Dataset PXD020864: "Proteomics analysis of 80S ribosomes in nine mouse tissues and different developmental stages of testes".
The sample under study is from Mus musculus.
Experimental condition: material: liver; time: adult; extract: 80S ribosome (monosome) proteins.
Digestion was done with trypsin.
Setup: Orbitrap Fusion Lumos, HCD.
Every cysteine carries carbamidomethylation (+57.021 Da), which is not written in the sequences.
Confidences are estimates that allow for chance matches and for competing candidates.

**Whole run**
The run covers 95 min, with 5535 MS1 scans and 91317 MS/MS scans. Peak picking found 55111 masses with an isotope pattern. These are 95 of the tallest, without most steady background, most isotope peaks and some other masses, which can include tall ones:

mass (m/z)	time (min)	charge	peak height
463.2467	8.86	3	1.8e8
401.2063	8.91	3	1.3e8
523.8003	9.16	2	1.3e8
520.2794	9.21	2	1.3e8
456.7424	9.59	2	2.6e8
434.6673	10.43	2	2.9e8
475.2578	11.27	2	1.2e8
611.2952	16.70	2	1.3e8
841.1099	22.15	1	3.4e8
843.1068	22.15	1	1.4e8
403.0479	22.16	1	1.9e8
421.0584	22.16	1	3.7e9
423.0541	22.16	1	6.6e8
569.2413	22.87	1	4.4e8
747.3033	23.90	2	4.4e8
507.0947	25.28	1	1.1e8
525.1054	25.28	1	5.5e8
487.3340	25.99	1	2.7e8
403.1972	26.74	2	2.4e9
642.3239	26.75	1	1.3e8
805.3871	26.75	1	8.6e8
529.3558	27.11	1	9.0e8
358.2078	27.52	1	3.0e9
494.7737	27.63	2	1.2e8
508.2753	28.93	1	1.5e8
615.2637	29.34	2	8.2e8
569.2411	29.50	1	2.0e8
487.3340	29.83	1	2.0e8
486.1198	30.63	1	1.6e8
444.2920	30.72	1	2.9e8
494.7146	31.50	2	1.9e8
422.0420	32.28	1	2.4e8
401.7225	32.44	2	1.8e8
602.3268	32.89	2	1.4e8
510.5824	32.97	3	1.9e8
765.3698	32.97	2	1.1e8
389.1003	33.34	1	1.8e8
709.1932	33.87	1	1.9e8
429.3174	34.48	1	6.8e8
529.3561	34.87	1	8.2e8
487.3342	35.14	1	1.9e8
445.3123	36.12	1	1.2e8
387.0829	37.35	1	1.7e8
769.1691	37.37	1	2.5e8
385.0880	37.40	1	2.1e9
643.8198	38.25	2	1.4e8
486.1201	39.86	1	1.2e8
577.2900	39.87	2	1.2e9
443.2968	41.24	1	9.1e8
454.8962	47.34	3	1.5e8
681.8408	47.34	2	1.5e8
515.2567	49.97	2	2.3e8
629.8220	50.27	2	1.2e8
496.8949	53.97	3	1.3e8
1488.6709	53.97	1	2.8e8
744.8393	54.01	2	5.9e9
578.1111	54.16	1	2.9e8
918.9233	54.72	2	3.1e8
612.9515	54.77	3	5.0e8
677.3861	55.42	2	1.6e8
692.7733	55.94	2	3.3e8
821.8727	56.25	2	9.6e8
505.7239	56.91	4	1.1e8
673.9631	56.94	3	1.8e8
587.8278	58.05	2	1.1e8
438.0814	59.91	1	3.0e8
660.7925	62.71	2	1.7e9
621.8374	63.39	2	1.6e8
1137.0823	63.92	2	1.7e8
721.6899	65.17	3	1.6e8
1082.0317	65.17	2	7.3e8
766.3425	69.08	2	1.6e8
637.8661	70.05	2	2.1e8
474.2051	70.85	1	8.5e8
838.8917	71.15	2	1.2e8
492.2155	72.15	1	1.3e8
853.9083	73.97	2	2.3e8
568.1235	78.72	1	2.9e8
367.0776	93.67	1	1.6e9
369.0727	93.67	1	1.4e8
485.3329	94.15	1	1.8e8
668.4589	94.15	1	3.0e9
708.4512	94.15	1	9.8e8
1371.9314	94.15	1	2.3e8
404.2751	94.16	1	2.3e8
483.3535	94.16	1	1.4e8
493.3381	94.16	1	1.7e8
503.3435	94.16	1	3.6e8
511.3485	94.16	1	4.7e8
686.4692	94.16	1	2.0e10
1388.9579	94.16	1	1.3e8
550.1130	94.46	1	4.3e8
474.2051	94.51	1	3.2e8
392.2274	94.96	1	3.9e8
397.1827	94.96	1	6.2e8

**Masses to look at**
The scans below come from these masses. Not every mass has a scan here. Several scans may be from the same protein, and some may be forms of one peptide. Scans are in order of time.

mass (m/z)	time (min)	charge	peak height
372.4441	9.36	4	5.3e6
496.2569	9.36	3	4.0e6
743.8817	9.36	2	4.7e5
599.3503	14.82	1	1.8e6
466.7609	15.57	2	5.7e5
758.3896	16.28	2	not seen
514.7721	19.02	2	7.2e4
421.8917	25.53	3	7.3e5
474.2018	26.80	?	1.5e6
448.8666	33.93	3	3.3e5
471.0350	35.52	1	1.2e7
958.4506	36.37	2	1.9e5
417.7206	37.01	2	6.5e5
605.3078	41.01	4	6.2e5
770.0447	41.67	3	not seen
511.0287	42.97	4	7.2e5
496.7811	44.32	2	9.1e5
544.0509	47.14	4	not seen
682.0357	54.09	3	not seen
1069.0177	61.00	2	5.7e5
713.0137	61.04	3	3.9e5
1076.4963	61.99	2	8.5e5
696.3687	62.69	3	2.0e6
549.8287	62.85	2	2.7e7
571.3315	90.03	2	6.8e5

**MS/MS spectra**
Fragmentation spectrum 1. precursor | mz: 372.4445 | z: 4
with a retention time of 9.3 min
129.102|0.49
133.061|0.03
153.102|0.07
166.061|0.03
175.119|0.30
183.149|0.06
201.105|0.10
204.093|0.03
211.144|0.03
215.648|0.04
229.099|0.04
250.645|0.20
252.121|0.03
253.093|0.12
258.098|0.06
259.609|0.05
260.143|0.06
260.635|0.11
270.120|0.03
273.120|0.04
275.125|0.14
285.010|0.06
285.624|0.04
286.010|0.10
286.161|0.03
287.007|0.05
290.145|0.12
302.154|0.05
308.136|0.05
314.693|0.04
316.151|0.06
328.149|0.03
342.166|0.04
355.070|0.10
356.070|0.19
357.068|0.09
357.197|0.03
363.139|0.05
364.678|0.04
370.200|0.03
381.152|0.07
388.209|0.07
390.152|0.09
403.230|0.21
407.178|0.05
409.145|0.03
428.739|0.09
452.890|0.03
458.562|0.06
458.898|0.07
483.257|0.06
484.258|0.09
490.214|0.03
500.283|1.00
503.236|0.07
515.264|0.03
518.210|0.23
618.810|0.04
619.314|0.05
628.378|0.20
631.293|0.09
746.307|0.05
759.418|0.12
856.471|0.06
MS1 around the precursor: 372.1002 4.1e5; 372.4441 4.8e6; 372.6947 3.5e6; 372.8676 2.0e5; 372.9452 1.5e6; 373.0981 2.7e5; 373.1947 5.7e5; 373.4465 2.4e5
Candidate: IHHDQPMKPLDR
Posterior probability: 0.99
Fragment ions: y1 = 175.119 | int. PL-28 = 183.149 | int. PM-28 = 201.105 | int. PL = 211.144 | int. PM = 229.099 | y4^2 = 250.645 | b4^2 = 252.121 | int. HD = 253.093 | int. MK = 260.143 | y2-17 = 273.120 | int. HH = 275.125 | y7^3 = 286.161 | y2 = 290.145 | y5^2 = 314.693 | b5^2 = 316.151 | int. PMK = 357.197 | b6^2 = 364.678 | b3-18 = 370.200 | int. HDQ = 381.152 | b3 = 388.209 | int. HHD = 390.152 | y3 = 403.230 | y7^2 = 428.739 | y11^3 = 458.562 | y11^3 isotope = 458.898 | y4-17 = 483.257 | y8-17^2 = 484.258 | y4 = 500.283 | b4 = 503.236 | int. HHDQ = 518.210 | y10^2 = 618.810 | y10^2 isotope = 619.314 | y5 = 628.378 | b5 = 631.293 | y6 = 759.418 | y7 = 856.471

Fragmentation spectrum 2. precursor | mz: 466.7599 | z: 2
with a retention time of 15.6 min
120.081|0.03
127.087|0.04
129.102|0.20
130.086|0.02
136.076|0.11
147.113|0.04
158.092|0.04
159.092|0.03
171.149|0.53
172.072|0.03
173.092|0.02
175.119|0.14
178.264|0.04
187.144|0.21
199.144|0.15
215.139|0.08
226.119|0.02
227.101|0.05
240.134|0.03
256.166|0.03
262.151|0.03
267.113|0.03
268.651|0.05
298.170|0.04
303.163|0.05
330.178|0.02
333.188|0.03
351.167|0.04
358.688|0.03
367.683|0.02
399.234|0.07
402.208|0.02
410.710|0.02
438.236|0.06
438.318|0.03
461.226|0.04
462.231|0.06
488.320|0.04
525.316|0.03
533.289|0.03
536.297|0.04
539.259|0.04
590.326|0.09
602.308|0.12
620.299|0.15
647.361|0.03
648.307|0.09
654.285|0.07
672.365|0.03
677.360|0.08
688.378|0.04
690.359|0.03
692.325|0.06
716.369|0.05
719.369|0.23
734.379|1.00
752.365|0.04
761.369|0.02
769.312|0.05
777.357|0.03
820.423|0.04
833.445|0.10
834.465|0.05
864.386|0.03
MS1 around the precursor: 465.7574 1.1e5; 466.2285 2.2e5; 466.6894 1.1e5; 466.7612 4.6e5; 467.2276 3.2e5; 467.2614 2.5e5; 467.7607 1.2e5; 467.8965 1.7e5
Candidate: VVGSGSALSR
Posterior probability: 0.99
Fragment ions: y1-17 = 158.092 | a2 = 171.149 | y1 = 175.119 | b2 = 199.144 | b3 = 256.166 | y2 = 262.151 | y7-18^2 = 330.178 | y8-18^2 = 358.688 | y6 = 590.326 | y7 = 677.360 | y8-18 = 716.369 | y8 = 734.379 | y9 = 833.445

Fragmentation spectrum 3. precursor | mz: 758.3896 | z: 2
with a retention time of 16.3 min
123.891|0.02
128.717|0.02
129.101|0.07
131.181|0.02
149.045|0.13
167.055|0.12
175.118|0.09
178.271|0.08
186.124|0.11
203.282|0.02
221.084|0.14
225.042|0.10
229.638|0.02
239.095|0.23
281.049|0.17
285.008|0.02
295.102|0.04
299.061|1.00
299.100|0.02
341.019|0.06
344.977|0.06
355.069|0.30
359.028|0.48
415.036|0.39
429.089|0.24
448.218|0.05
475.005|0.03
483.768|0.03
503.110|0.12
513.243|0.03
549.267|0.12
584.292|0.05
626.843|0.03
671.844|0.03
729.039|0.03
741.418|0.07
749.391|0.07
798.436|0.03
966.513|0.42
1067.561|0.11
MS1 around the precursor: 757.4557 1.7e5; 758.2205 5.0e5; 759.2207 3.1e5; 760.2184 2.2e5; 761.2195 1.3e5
Candidate: FDGKTPATLGHNTR via the M+1 peak
Posterior probability: 0.90
Fragment ions: y1 = 175.118 | b4 = 448.218 | b5 = 549.267 | y5 = 584.292 | y12^2 = 626.843 | y9 = 966.513 | y10 = 1067.561

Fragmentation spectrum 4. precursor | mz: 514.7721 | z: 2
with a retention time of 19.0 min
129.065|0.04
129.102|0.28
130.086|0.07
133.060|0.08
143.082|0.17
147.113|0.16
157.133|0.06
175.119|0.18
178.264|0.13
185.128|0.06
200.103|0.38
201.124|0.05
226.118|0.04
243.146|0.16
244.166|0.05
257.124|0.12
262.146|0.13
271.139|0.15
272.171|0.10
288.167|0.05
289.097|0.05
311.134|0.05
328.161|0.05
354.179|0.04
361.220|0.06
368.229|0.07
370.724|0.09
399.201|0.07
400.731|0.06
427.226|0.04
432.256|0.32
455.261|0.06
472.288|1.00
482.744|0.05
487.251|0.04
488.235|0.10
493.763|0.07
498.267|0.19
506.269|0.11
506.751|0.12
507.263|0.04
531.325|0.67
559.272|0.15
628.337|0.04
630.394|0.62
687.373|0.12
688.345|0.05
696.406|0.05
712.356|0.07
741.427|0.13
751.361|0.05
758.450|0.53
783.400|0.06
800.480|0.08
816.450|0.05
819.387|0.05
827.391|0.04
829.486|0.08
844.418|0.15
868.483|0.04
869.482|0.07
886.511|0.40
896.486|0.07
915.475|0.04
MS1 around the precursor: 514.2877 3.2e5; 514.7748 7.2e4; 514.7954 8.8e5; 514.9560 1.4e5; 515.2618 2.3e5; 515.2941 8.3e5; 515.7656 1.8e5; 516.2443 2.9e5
Candidate: AINAAGASEPK
Posterior probability: 0.60
Close rivals: another sequence or form, probability 0.40
Fragment ions: y1-18 = 129.102 | y1-17 = 130.086 | y1 = 147.113 | a2 = 157.133 | b2 = 185.128 | y2 = 244.166 | b6 = 498.267 | y9-17 = 827.391 | y9 = 844.418

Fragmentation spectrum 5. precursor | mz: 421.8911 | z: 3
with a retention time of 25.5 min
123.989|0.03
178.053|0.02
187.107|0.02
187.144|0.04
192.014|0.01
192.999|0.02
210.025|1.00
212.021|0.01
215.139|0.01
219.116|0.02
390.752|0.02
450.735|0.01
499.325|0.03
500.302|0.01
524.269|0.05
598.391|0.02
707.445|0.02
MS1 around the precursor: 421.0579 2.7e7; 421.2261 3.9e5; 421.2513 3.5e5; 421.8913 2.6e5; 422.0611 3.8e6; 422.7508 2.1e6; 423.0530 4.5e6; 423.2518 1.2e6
Candidate: DVVSNKELMTK
Posterior probability: 0.60
Close rivals: another sequence or form, probability 0.40
Fragment ions: a2 = 187.107

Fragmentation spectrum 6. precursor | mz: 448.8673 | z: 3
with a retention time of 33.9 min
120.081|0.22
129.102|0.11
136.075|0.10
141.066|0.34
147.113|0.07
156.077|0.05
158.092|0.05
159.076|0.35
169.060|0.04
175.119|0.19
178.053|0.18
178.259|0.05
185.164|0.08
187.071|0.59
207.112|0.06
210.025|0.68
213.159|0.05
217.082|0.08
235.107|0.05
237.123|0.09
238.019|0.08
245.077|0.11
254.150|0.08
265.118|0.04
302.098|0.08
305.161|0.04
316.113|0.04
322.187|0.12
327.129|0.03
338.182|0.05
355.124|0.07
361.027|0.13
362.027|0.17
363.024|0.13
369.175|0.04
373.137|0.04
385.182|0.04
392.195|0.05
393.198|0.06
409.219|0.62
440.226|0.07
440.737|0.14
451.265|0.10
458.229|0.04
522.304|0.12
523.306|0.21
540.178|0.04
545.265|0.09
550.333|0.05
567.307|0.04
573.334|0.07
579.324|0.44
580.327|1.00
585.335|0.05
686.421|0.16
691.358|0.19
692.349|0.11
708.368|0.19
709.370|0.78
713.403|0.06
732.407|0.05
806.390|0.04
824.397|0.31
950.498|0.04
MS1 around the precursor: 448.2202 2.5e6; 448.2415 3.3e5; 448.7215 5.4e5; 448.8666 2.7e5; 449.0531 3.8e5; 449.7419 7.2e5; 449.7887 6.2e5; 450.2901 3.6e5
Candidate: CSYELFSSHSK
Posterior probability: 0.90
Fragment ions: imm. F = 120.081 | y1-18 = 129.102 | imm. Y = 136.075 | y1 = 147.113 | y4-18 = 440.226 | y4 = 458.229 | b4 = 540.178 | y5 = 545.265 | y6 = 692.349
Probable co-eluting peptide: ADEGISFR [z=2] - y1 = 175.119 | b2 = 187.071 | b3 = 316.113 | y2 = 322.187 | b4 = 373.137 | y3 = 409.219 | y4 = 522.304 | y5 = 579.324 | y6 = 708.368

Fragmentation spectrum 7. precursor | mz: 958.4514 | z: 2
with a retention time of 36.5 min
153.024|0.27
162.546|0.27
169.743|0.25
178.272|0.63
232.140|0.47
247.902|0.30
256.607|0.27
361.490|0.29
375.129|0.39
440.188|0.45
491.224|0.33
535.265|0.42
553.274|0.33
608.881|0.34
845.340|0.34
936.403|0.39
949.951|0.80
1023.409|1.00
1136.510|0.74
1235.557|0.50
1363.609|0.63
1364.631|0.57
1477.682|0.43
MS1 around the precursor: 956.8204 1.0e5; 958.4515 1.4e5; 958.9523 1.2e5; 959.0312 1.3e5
Candidate: GGSHTIQVISGCEVGSDGR
Posterior probability: 0.90
Fragment ions: y2 = 232.140 | b5 = 440.188 | y5 = 491.224 | b6-18 = 535.265 | b6 = 553.274 | precursor-17^2 = 949.951 | y10 = 1023.409 | y11 = 1136.510 | y12 = 1235.557 | y13 = 1363.609

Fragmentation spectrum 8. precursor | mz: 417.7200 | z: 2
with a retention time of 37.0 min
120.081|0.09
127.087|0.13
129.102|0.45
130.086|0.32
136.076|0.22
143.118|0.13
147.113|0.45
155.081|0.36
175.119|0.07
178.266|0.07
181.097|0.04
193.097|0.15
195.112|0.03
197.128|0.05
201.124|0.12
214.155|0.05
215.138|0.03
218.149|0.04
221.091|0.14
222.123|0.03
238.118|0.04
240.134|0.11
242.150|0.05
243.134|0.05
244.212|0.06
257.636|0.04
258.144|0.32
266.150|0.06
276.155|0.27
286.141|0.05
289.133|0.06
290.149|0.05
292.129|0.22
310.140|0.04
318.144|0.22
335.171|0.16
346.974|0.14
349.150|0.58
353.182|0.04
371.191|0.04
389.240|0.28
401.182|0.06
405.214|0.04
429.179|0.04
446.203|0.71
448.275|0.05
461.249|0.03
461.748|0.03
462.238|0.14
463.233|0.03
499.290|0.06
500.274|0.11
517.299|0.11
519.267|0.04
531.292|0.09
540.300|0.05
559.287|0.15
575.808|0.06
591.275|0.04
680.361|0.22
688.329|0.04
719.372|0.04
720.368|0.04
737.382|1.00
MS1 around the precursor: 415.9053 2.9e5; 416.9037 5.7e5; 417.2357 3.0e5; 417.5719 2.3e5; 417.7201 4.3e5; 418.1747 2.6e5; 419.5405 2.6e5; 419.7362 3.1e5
Candidate: PGYQIEK
Posterior probability: 0.99
Fragment ions: a2 = 127.087 | y1-18 = 129.102 | y1-17 = 130.086 | imm. Y = 136.076 | y1 = 147.113 | b2 = 155.081 | int. GY-28 = 193.097 | int. QI-28 = 214.155 | int. IE-28 = 215.138 | int. GY = 221.091 | int. QI = 242.150 | int. IE = 243.134 | y2-18 = 258.144 | y2 = 276.155 | a3 = 290.149 | int. YQ = 292.129 | b3 = 318.144 | int. GYQ = 349.150 | int. QIE-18 = 353.182 | int. QIE = 371.191 | y3 = 389.240 | int. YQI = 405.214 | b4-17 = 429.179 | b4 = 446.203 | int. GYQI = 462.238 | y4-18 = 499.290 | y4-17 = 500.274 | y4 = 517.299 | a5 = 531.292 | b5 = 559.287 | y5 = 680.361 | b6 = 688.329 | y6-18 = 719.372 | y6 = 737.382

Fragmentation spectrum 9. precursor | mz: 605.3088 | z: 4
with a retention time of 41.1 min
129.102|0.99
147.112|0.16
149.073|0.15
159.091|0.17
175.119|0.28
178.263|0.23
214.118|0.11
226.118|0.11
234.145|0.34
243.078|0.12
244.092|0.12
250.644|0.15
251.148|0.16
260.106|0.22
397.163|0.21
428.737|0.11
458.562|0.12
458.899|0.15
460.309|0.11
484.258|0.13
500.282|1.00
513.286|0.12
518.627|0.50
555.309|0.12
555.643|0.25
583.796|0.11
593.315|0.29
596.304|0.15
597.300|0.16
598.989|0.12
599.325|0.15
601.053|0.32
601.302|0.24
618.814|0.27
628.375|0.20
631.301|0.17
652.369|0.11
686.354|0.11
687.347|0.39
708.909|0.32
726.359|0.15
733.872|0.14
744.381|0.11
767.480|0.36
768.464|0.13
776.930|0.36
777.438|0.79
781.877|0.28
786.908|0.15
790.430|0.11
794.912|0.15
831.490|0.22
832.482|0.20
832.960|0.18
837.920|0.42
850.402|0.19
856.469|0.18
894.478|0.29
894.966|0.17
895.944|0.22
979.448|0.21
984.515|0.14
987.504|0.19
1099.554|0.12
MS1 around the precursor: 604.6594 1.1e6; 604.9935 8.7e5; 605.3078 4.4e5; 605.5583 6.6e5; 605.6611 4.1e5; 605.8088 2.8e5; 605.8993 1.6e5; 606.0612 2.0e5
Against scan 1, this peptide measures about 931.46 Da heavier. Shared peaks include that scan's y1, y4, y4^2, y5, y7, y7^2, y10^2 and y11^3. Moved by the same mass, divided by the ion's charge: scan 1's b5^2 to 781.877 (b13^2 here).
Candidate: KNAMWLSTIHHDQPMKPLDR
Posterior probability: 0.99
Fragment ions: imm. W = 159.091 | y1 = 175.119 | b2-17 = 226.118 | y4^2 = 250.644 | y7^2 = 428.737 | y11^3 = 458.562 | y11^3 isotope = 458.899 | y8-17^2 = 484.258 | y4 = 500.282 | precursor-17^4 = 601.053 | precursor-17^4 isotope = 601.302 | y10^2 = 618.814 | y5 = 628.375 | b5 = 631.301 | y11^2 = 687.347 | b6 = 744.381 | b13^2 = 781.877 | y14^2 = 837.920 | y7 = 856.469 | y8 = 984.515 | y16^2 = 987.504 | y9 = 1099.554

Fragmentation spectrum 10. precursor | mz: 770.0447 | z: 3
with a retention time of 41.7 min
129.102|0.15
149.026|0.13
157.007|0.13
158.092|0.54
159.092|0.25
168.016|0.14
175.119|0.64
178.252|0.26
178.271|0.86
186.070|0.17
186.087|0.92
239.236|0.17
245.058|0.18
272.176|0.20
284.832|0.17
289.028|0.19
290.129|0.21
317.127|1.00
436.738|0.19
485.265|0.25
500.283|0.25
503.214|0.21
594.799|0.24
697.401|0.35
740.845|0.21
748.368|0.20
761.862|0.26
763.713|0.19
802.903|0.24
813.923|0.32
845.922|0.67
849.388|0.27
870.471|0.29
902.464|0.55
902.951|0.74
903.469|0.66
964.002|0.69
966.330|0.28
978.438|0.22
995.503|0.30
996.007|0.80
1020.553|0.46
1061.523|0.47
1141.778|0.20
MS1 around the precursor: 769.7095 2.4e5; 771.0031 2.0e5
Candidate: NAMWLSTIHHDQPM(ox)KPLDR via the M+2 peak
Posterior probability: 0.90
Fragment ions: a2 = 158.092 | imm. W = 159.092 | y1 = 175.119 | b2 = 186.087 | b3 = 317.127 | y7^2 = 436.738 | y4 = 500.283 | b4 = 503.214 | precursor-17^3 = 763.713 | y14-64^2 = 813.923 | y14^2 = 845.922 | y15-64^2 = 870.471 | y15^2 = 902.464 | y16^2 = 995.503 | y16^2 isotope = 996.007

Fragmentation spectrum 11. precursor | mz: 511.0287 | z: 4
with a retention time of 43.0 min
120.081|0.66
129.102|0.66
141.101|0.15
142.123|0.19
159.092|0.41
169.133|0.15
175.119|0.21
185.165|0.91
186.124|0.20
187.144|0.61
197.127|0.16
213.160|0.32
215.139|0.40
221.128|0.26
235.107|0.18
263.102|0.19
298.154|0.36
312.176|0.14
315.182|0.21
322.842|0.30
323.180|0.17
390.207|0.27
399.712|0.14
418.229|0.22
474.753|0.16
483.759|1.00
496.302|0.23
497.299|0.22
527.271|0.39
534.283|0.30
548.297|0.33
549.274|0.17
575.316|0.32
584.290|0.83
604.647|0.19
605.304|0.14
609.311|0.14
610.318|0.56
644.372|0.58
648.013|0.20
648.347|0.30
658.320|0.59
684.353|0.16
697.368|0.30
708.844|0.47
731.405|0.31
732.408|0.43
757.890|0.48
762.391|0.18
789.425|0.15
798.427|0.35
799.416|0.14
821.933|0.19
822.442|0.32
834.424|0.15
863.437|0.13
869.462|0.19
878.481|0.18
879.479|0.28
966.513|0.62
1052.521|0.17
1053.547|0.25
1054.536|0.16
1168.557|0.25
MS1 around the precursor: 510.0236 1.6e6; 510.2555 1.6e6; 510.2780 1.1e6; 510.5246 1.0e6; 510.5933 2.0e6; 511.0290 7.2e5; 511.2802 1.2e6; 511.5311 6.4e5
Candidate: VLWKFDGKTPATLGHNTR
Posterior probability: 0.99
Fragment ions: imm. F = 120.081 | imm. W = 159.092 | y1 = 175.119 | a2 = 185.165 | int. GK = 186.124 | int. TL-28 = 187.144 | int. TL-18 = 197.127 | b2 = 213.160 | int. TL = 215.139 | int. FD-28 = 235.107 | int. FD = 263.102 | int. WK = 315.182 | y9^3 = 322.842 | y3 = 390.207 | y7^2 = 399.712 | y12^3 = 418.229 | y9-18^2 = 474.753 | y9^2 = 483.759 | y4 = 527.271 | y10^2 = 534.283 | y15^3 = 548.297 | y5 = 584.290 | y16^3 = 610.318 | y17^3 = 648.013 | y17^3 isotope = 648.347 | y13^2 = 684.353 | y6 = 697.368 | y14^2 = 757.890 | b6 = 789.425 | y7 = 798.427 | y15^2 = 821.933 | y15^2 isotope = 822.442 | y8 = 869.462 | y9 = 966.513

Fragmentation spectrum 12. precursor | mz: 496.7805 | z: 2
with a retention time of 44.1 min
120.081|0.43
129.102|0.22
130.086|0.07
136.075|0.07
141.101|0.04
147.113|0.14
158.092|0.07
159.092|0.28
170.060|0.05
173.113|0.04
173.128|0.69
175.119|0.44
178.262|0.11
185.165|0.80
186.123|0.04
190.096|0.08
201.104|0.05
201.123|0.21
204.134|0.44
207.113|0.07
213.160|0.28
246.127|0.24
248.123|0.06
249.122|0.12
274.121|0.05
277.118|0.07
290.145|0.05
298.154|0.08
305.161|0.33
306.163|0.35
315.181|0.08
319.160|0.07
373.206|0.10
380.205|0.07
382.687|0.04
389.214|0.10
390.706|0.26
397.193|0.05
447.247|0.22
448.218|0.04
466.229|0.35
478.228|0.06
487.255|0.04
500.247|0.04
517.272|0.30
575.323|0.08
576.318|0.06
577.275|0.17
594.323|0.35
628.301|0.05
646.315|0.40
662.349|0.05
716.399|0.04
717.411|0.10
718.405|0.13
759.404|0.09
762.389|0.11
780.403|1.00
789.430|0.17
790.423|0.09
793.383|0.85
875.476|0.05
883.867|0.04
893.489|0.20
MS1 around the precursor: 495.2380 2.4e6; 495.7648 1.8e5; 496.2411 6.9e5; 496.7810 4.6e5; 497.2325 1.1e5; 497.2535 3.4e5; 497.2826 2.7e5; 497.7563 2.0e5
Candidate: VLWKFDGK
Posterior probability: 0.99
Fragment ions: imm. F = 120.081 | y1-18 = 129.102 | y1-17 = 130.086 | y1 = 147.113 | imm. W = 159.092 | a2 = 185.165 | y2-18 = 186.123 | y2 = 204.134 | b2 = 213.160 | int. WK = 315.181 | y3 = 319.160 | y6^2 = 390.706 | y7^2 = 447.247 | y4-18 = 448.218 | y4 = 466.229 | y5-18 = 576.318 | int. WKFD = 577.275 | y5 = 594.323 | y6-18 = 762.389 | y6 = 780.403 | b6 = 789.430 | y7-18 = 875.476 | y7 = 893.489

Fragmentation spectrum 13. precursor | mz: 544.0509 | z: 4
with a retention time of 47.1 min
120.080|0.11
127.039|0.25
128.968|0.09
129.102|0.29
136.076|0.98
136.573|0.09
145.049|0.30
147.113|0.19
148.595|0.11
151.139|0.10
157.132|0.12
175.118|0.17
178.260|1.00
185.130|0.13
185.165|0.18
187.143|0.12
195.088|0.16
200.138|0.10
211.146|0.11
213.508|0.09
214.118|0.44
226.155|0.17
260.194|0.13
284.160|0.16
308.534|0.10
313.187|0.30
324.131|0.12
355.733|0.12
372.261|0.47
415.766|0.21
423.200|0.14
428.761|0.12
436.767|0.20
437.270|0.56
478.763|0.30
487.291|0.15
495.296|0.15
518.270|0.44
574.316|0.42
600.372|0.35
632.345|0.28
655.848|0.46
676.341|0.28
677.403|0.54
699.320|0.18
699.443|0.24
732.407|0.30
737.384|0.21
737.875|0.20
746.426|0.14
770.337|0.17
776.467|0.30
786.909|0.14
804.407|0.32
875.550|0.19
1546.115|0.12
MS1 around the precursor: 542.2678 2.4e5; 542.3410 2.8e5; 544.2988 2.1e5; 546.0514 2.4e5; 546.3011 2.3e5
Candidate: GHEVTVLRPSAYYVLDPKK via the M+1 peak
Posterior probability: 0.99
Fragment ions: y1-18 = 129.102 | imm. Y = 136.076 | y1 = 147.113 | b2 = 195.088 | b3 = 324.131 | y3 = 372.261 | b4 = 423.200 | y4 = 487.291 | b11^2 = 574.316 | y5 = 600.372 | b12^2 = 655.848 | y6 = 699.443 | b13^2 = 737.384 | b14^2 = 786.909

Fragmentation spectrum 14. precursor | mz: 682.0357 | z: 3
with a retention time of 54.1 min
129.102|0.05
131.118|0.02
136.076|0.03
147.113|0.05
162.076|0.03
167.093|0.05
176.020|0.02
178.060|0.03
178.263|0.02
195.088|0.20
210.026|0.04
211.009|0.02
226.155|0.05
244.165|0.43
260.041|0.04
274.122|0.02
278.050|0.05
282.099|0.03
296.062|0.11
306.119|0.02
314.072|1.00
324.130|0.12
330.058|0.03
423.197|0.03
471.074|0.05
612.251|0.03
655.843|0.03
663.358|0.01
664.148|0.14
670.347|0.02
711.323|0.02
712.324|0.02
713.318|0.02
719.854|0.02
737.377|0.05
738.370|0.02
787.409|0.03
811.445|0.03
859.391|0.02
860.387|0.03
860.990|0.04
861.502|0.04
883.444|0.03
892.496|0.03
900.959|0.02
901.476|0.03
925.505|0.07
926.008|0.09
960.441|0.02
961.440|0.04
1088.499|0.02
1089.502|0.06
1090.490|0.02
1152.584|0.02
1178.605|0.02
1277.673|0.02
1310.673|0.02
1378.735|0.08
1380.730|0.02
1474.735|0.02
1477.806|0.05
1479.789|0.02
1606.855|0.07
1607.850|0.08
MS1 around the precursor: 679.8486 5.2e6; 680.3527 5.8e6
Candidate: GHEVTVLRPSAYYVLDPK
Posterior probability: 0.90
Fragment ions: y1-18 = 129.102 | imm. Y = 136.076 | y1 = 147.113 | a2 = 167.093 | b2 = 195.088 | y2-18 = 226.155 | y2 = 244.165 | b3-18 = 306.119 | b3 = 324.130 | b4 = 423.197 | b12^2 = 655.843 | b13^2 = 737.377 | y14^2 = 811.445 | y15^2 = 860.990 | b8 = 892.496 | b16^2 = 900.959 | y16^2 = 925.505 | y16^2 isotope = 926.008 | y10 = 1152.584 | b12 = 1310.673

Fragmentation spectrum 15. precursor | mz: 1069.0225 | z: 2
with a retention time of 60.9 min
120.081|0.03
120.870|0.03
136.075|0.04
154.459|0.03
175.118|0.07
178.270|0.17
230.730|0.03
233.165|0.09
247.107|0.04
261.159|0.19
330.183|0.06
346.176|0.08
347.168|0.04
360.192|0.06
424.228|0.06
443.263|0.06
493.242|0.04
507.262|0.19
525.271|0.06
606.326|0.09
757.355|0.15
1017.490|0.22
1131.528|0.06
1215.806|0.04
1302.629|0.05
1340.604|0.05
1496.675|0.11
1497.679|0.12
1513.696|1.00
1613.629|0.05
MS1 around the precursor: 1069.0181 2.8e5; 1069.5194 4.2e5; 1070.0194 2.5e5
Candidate: FLYTVPNGNNPTGNSLTGDR
Posterior probability: 0.90
Fragment ions: imm. F = 120.081 | imm. Y = 136.075 | y1 = 175.118 | a2 = 233.165 | b2 = 261.159 | y3 = 347.168 | b3 = 424.228 | b4-18 = 507.262 | b4 = 525.271 | b5-18 = 606.326 | y15^2 = 757.355 | y10 = 1017.490 | y11 = 1131.528 | y13 = 1302.629 | y15-17 = 1496.675 | y15-17 isotope = 1497.679 | y15 = 1513.696

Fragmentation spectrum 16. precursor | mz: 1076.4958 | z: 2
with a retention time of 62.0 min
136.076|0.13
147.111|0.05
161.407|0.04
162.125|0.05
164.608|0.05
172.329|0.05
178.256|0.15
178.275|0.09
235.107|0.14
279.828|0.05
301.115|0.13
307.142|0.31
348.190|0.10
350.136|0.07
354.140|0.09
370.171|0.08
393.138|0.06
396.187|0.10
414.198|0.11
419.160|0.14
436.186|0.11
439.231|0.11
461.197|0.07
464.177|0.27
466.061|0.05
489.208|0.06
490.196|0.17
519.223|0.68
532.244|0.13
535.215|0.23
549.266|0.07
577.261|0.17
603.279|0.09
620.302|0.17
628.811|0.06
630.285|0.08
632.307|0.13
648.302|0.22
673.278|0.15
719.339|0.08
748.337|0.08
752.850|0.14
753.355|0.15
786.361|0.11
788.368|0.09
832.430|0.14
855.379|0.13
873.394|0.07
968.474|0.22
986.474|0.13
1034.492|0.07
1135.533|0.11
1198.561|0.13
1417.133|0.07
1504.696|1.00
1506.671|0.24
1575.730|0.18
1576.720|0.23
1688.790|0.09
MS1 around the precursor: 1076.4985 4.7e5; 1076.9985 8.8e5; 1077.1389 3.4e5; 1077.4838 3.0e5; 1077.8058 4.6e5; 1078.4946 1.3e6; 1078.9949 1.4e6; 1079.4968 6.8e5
Candidate: GGDYALAPGSQTSDLSLPDCK
Posterior probability: 0.99
Fragment ions: imm. Y = 136.076 | y1 = 147.111 | int. YA = 235.107 | y2 = 307.142 | int. YAL = 348.190 | int. DYA = 350.136 | int. PGSQ = 370.171 | b4 = 393.138 | a5 = 436.186 | b5 = 464.177 | y4 = 519.223 | a6 = 549.266 | b6 = 577.261 | a7 = 620.302 | b7-18 = 630.285 | y5 = 632.307 | b7 = 648.302 | y6 = 719.339 | y14^2 = 752.850 | y14^2 isotope = 753.355 | y15^2 = 788.368 | y7 = 832.430 | y9 = 1034.492 | y10 = 1135.533 | y14 = 1504.696 | y15 = 1575.730

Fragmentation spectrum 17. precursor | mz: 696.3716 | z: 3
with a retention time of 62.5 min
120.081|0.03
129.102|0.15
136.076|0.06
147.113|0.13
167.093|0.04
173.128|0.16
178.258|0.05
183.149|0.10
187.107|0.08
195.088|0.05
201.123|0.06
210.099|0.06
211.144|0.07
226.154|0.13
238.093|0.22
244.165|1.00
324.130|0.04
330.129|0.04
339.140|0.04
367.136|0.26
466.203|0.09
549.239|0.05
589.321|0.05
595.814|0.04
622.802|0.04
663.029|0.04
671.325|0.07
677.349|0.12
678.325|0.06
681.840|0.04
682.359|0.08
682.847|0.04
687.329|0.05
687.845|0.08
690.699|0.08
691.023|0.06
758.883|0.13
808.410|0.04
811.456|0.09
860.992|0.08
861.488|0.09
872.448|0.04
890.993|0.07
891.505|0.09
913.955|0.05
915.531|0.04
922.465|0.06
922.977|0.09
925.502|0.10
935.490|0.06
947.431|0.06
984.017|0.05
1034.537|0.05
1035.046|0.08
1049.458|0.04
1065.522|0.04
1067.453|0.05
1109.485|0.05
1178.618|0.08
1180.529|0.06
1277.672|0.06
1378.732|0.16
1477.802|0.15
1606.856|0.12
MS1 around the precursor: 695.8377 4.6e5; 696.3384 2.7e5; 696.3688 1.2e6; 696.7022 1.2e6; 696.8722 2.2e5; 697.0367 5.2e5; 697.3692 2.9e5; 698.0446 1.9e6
Compared with scan 14, the neutral mass is about 43.01 Da heavier. Recurring here: scan 14's y1, y2, y14^2, y15^2 and y16^2. Shifted by that mass, divided by the ion's charge: that scan's b2 to 238.093, b3 to 367.136, b4 to 466.203, b8 to 935.490, b12^2 to 677.349.
Candidate: (carb)-GHEVTVLRPSAYYVLDPK
Posterior probability: 0.80
Close rivals: another sequence or form, probability 0.20
Fragment ions: y1-18 = 129.102 | imm. Y = 136.076 | y1 = 147.113 | int. VT-28 = 173.128 | int. VT = 201.123 | a2 = 210.099 | y2-18 = 226.154 | b2 = 238.093 | y2 = 244.165 | a3 = 339.140 | b3 = 367.136 | b4 = 466.203 | b5-18 = 549.239 | b11^2 = 595.814 | y17^3 = 663.029 | b12^2 = 677.349 | precursor-17^3 = 690.699 | b13^2 = 758.883 | b14^2 = 808.410 | y14^2 = 811.456 | y15^2 = 860.992 | y15^2 isotope = 861.488 | b16-17^2 = 913.955 | b16^2 = 922.465 | y16^2 = 925.502 | b8 = 935.490

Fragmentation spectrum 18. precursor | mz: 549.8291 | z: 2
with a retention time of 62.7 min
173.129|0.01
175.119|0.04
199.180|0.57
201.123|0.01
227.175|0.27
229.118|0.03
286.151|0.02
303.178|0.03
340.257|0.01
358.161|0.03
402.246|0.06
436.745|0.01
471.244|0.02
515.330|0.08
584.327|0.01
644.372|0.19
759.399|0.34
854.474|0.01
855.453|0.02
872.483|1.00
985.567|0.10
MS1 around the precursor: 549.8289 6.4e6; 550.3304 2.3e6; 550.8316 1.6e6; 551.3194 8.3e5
Candidate: IILDELVQR
Posterior probability: 0.99
Fragment ions: y1 = 175.119 | a2 = 199.180 | int. LD-28 = 201.123 | b2 = 227.175 | int. LD = 229.118 | y2-17 = 286.151 | y2 = 303.178 | b3 = 340.257 | int. LDE = 358.161 | y3 = 402.246 | y7^2 = 436.745 | int. ILDE = 471.244 | y4 = 515.330 | b5 = 584.327 | y5 = 644.372 | y6 = 759.399 | y7-18 = 854.474 | y7-17 = 855.453 | y7 = 872.483 | y8 = 985.567

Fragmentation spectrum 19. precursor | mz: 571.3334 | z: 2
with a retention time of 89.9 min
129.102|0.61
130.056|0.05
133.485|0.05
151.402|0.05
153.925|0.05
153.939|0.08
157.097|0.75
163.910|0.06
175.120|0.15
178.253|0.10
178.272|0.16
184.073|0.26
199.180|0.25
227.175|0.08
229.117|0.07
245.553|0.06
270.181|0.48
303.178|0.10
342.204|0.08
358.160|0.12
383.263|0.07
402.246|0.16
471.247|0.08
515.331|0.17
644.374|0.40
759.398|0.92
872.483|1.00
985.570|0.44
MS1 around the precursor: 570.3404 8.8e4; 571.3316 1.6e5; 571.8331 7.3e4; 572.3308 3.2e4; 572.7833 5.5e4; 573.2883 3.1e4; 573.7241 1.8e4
Against scan 18, the neutral mass is about 43.01 Da heavier. Shared peaks include that scan's y1, y2, y3, y4, y5, y6, y7 and y8. Shifted by that mass: that scan's b2 to 270.181, b3 to 383.263.
Candidate: (carb)-IILDELVQR
Posterior probability: 0.90
Fragment ions: a1 = 129.102 | b1 = 157.097 | y1 = 175.120 | int. IL-28 = 199.180 | int. IL = 227.175 | int. LD = 229.117 | b2 = 270.181 | y2 = 303.178 | int. ILD = 342.204 | int. LDE = 358.160 | b3 = 383.263 | y3 = 402.246 | int. ILDE = 471.247 | y4 = 515.331 | y5 = 644.374 | y6 = 759.398 | y7 = 872.483 | y8 = 985.570

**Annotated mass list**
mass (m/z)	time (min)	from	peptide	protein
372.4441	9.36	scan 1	IHHDQPMKPLDR	Ugt2b17
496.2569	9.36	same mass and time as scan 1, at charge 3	IHHDQPMKPLDR	Ugt2b17
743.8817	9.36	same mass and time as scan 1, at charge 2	IHHDQPMKPLDR	Ugt2b17
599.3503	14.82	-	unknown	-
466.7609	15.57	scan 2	VVGSGSALSR	Shpk
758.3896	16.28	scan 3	FDGKTPATLGHNTR via the M+1 peak	Ugt2b17
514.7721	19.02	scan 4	AINAAGASEPK (uncertain)	-
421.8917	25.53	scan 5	DVVSNKELMTK (uncertain)	Ugt2b17, if the peptide is right
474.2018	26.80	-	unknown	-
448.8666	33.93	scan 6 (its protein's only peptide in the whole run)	CSYELFSSHSK	Msrb1 (rests on one peptide)
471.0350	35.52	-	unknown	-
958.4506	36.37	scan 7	GGSHTIQVISGCEVGSDGR	H2-K1
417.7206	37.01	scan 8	PGYQIEK	Ugt2b17
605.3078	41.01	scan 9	KNAMWLSTIHHDQPMKPLDR	a variant or close relative of Ugt2b17
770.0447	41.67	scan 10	NAMWLSTIHHDQPM(ox)KPLDR via the M+2 peak	a variant or close relative of Ugt2b17
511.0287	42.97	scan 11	VLWKFDGKTPATLGHNTR	Ugt2b17
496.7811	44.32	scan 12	VLWKFDGK	Ugt2b17
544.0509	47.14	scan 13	GHEVTVLRPSAYYVLDPKK via the M+1 peak	Ugt2b17
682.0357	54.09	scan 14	GHEVTVLRPSAYYVLDPK	Ugt2b17
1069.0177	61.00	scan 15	FLYTVPNGNNPTGNSLTGDR	Aadat
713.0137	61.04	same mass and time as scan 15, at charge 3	FLYTVPNGNNPTGNSLTGDR	Aadat
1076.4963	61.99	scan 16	GGDYALAPGSQTSDLSLPDCK	H2-K1
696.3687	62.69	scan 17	(carb)-GHEVTVLRPSAYYVLDPK (uncertain)	Ugt2b17, if the peptide is right
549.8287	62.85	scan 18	IILDELVQR	Ugt2b17
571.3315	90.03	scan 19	(carb)-IILDELVQR	Ugt2b17

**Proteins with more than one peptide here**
- Scans 1, 3, 8, 9, 10, 11, 12, 13, 14, 18 and 19: 10 peptides of UDP-glucuronosyltransferase 2B17 (Ugt2b17, P17717) or of its close relatives. Scans 5 and 17 may belong here too.
- Scans 7 and 16: 2 peptides of H-2 class I histocompatibility antigen, K-B alpha chain (H2-K1, P01901). These scans cover residues 111-129 and 339-359 of its 369 residues.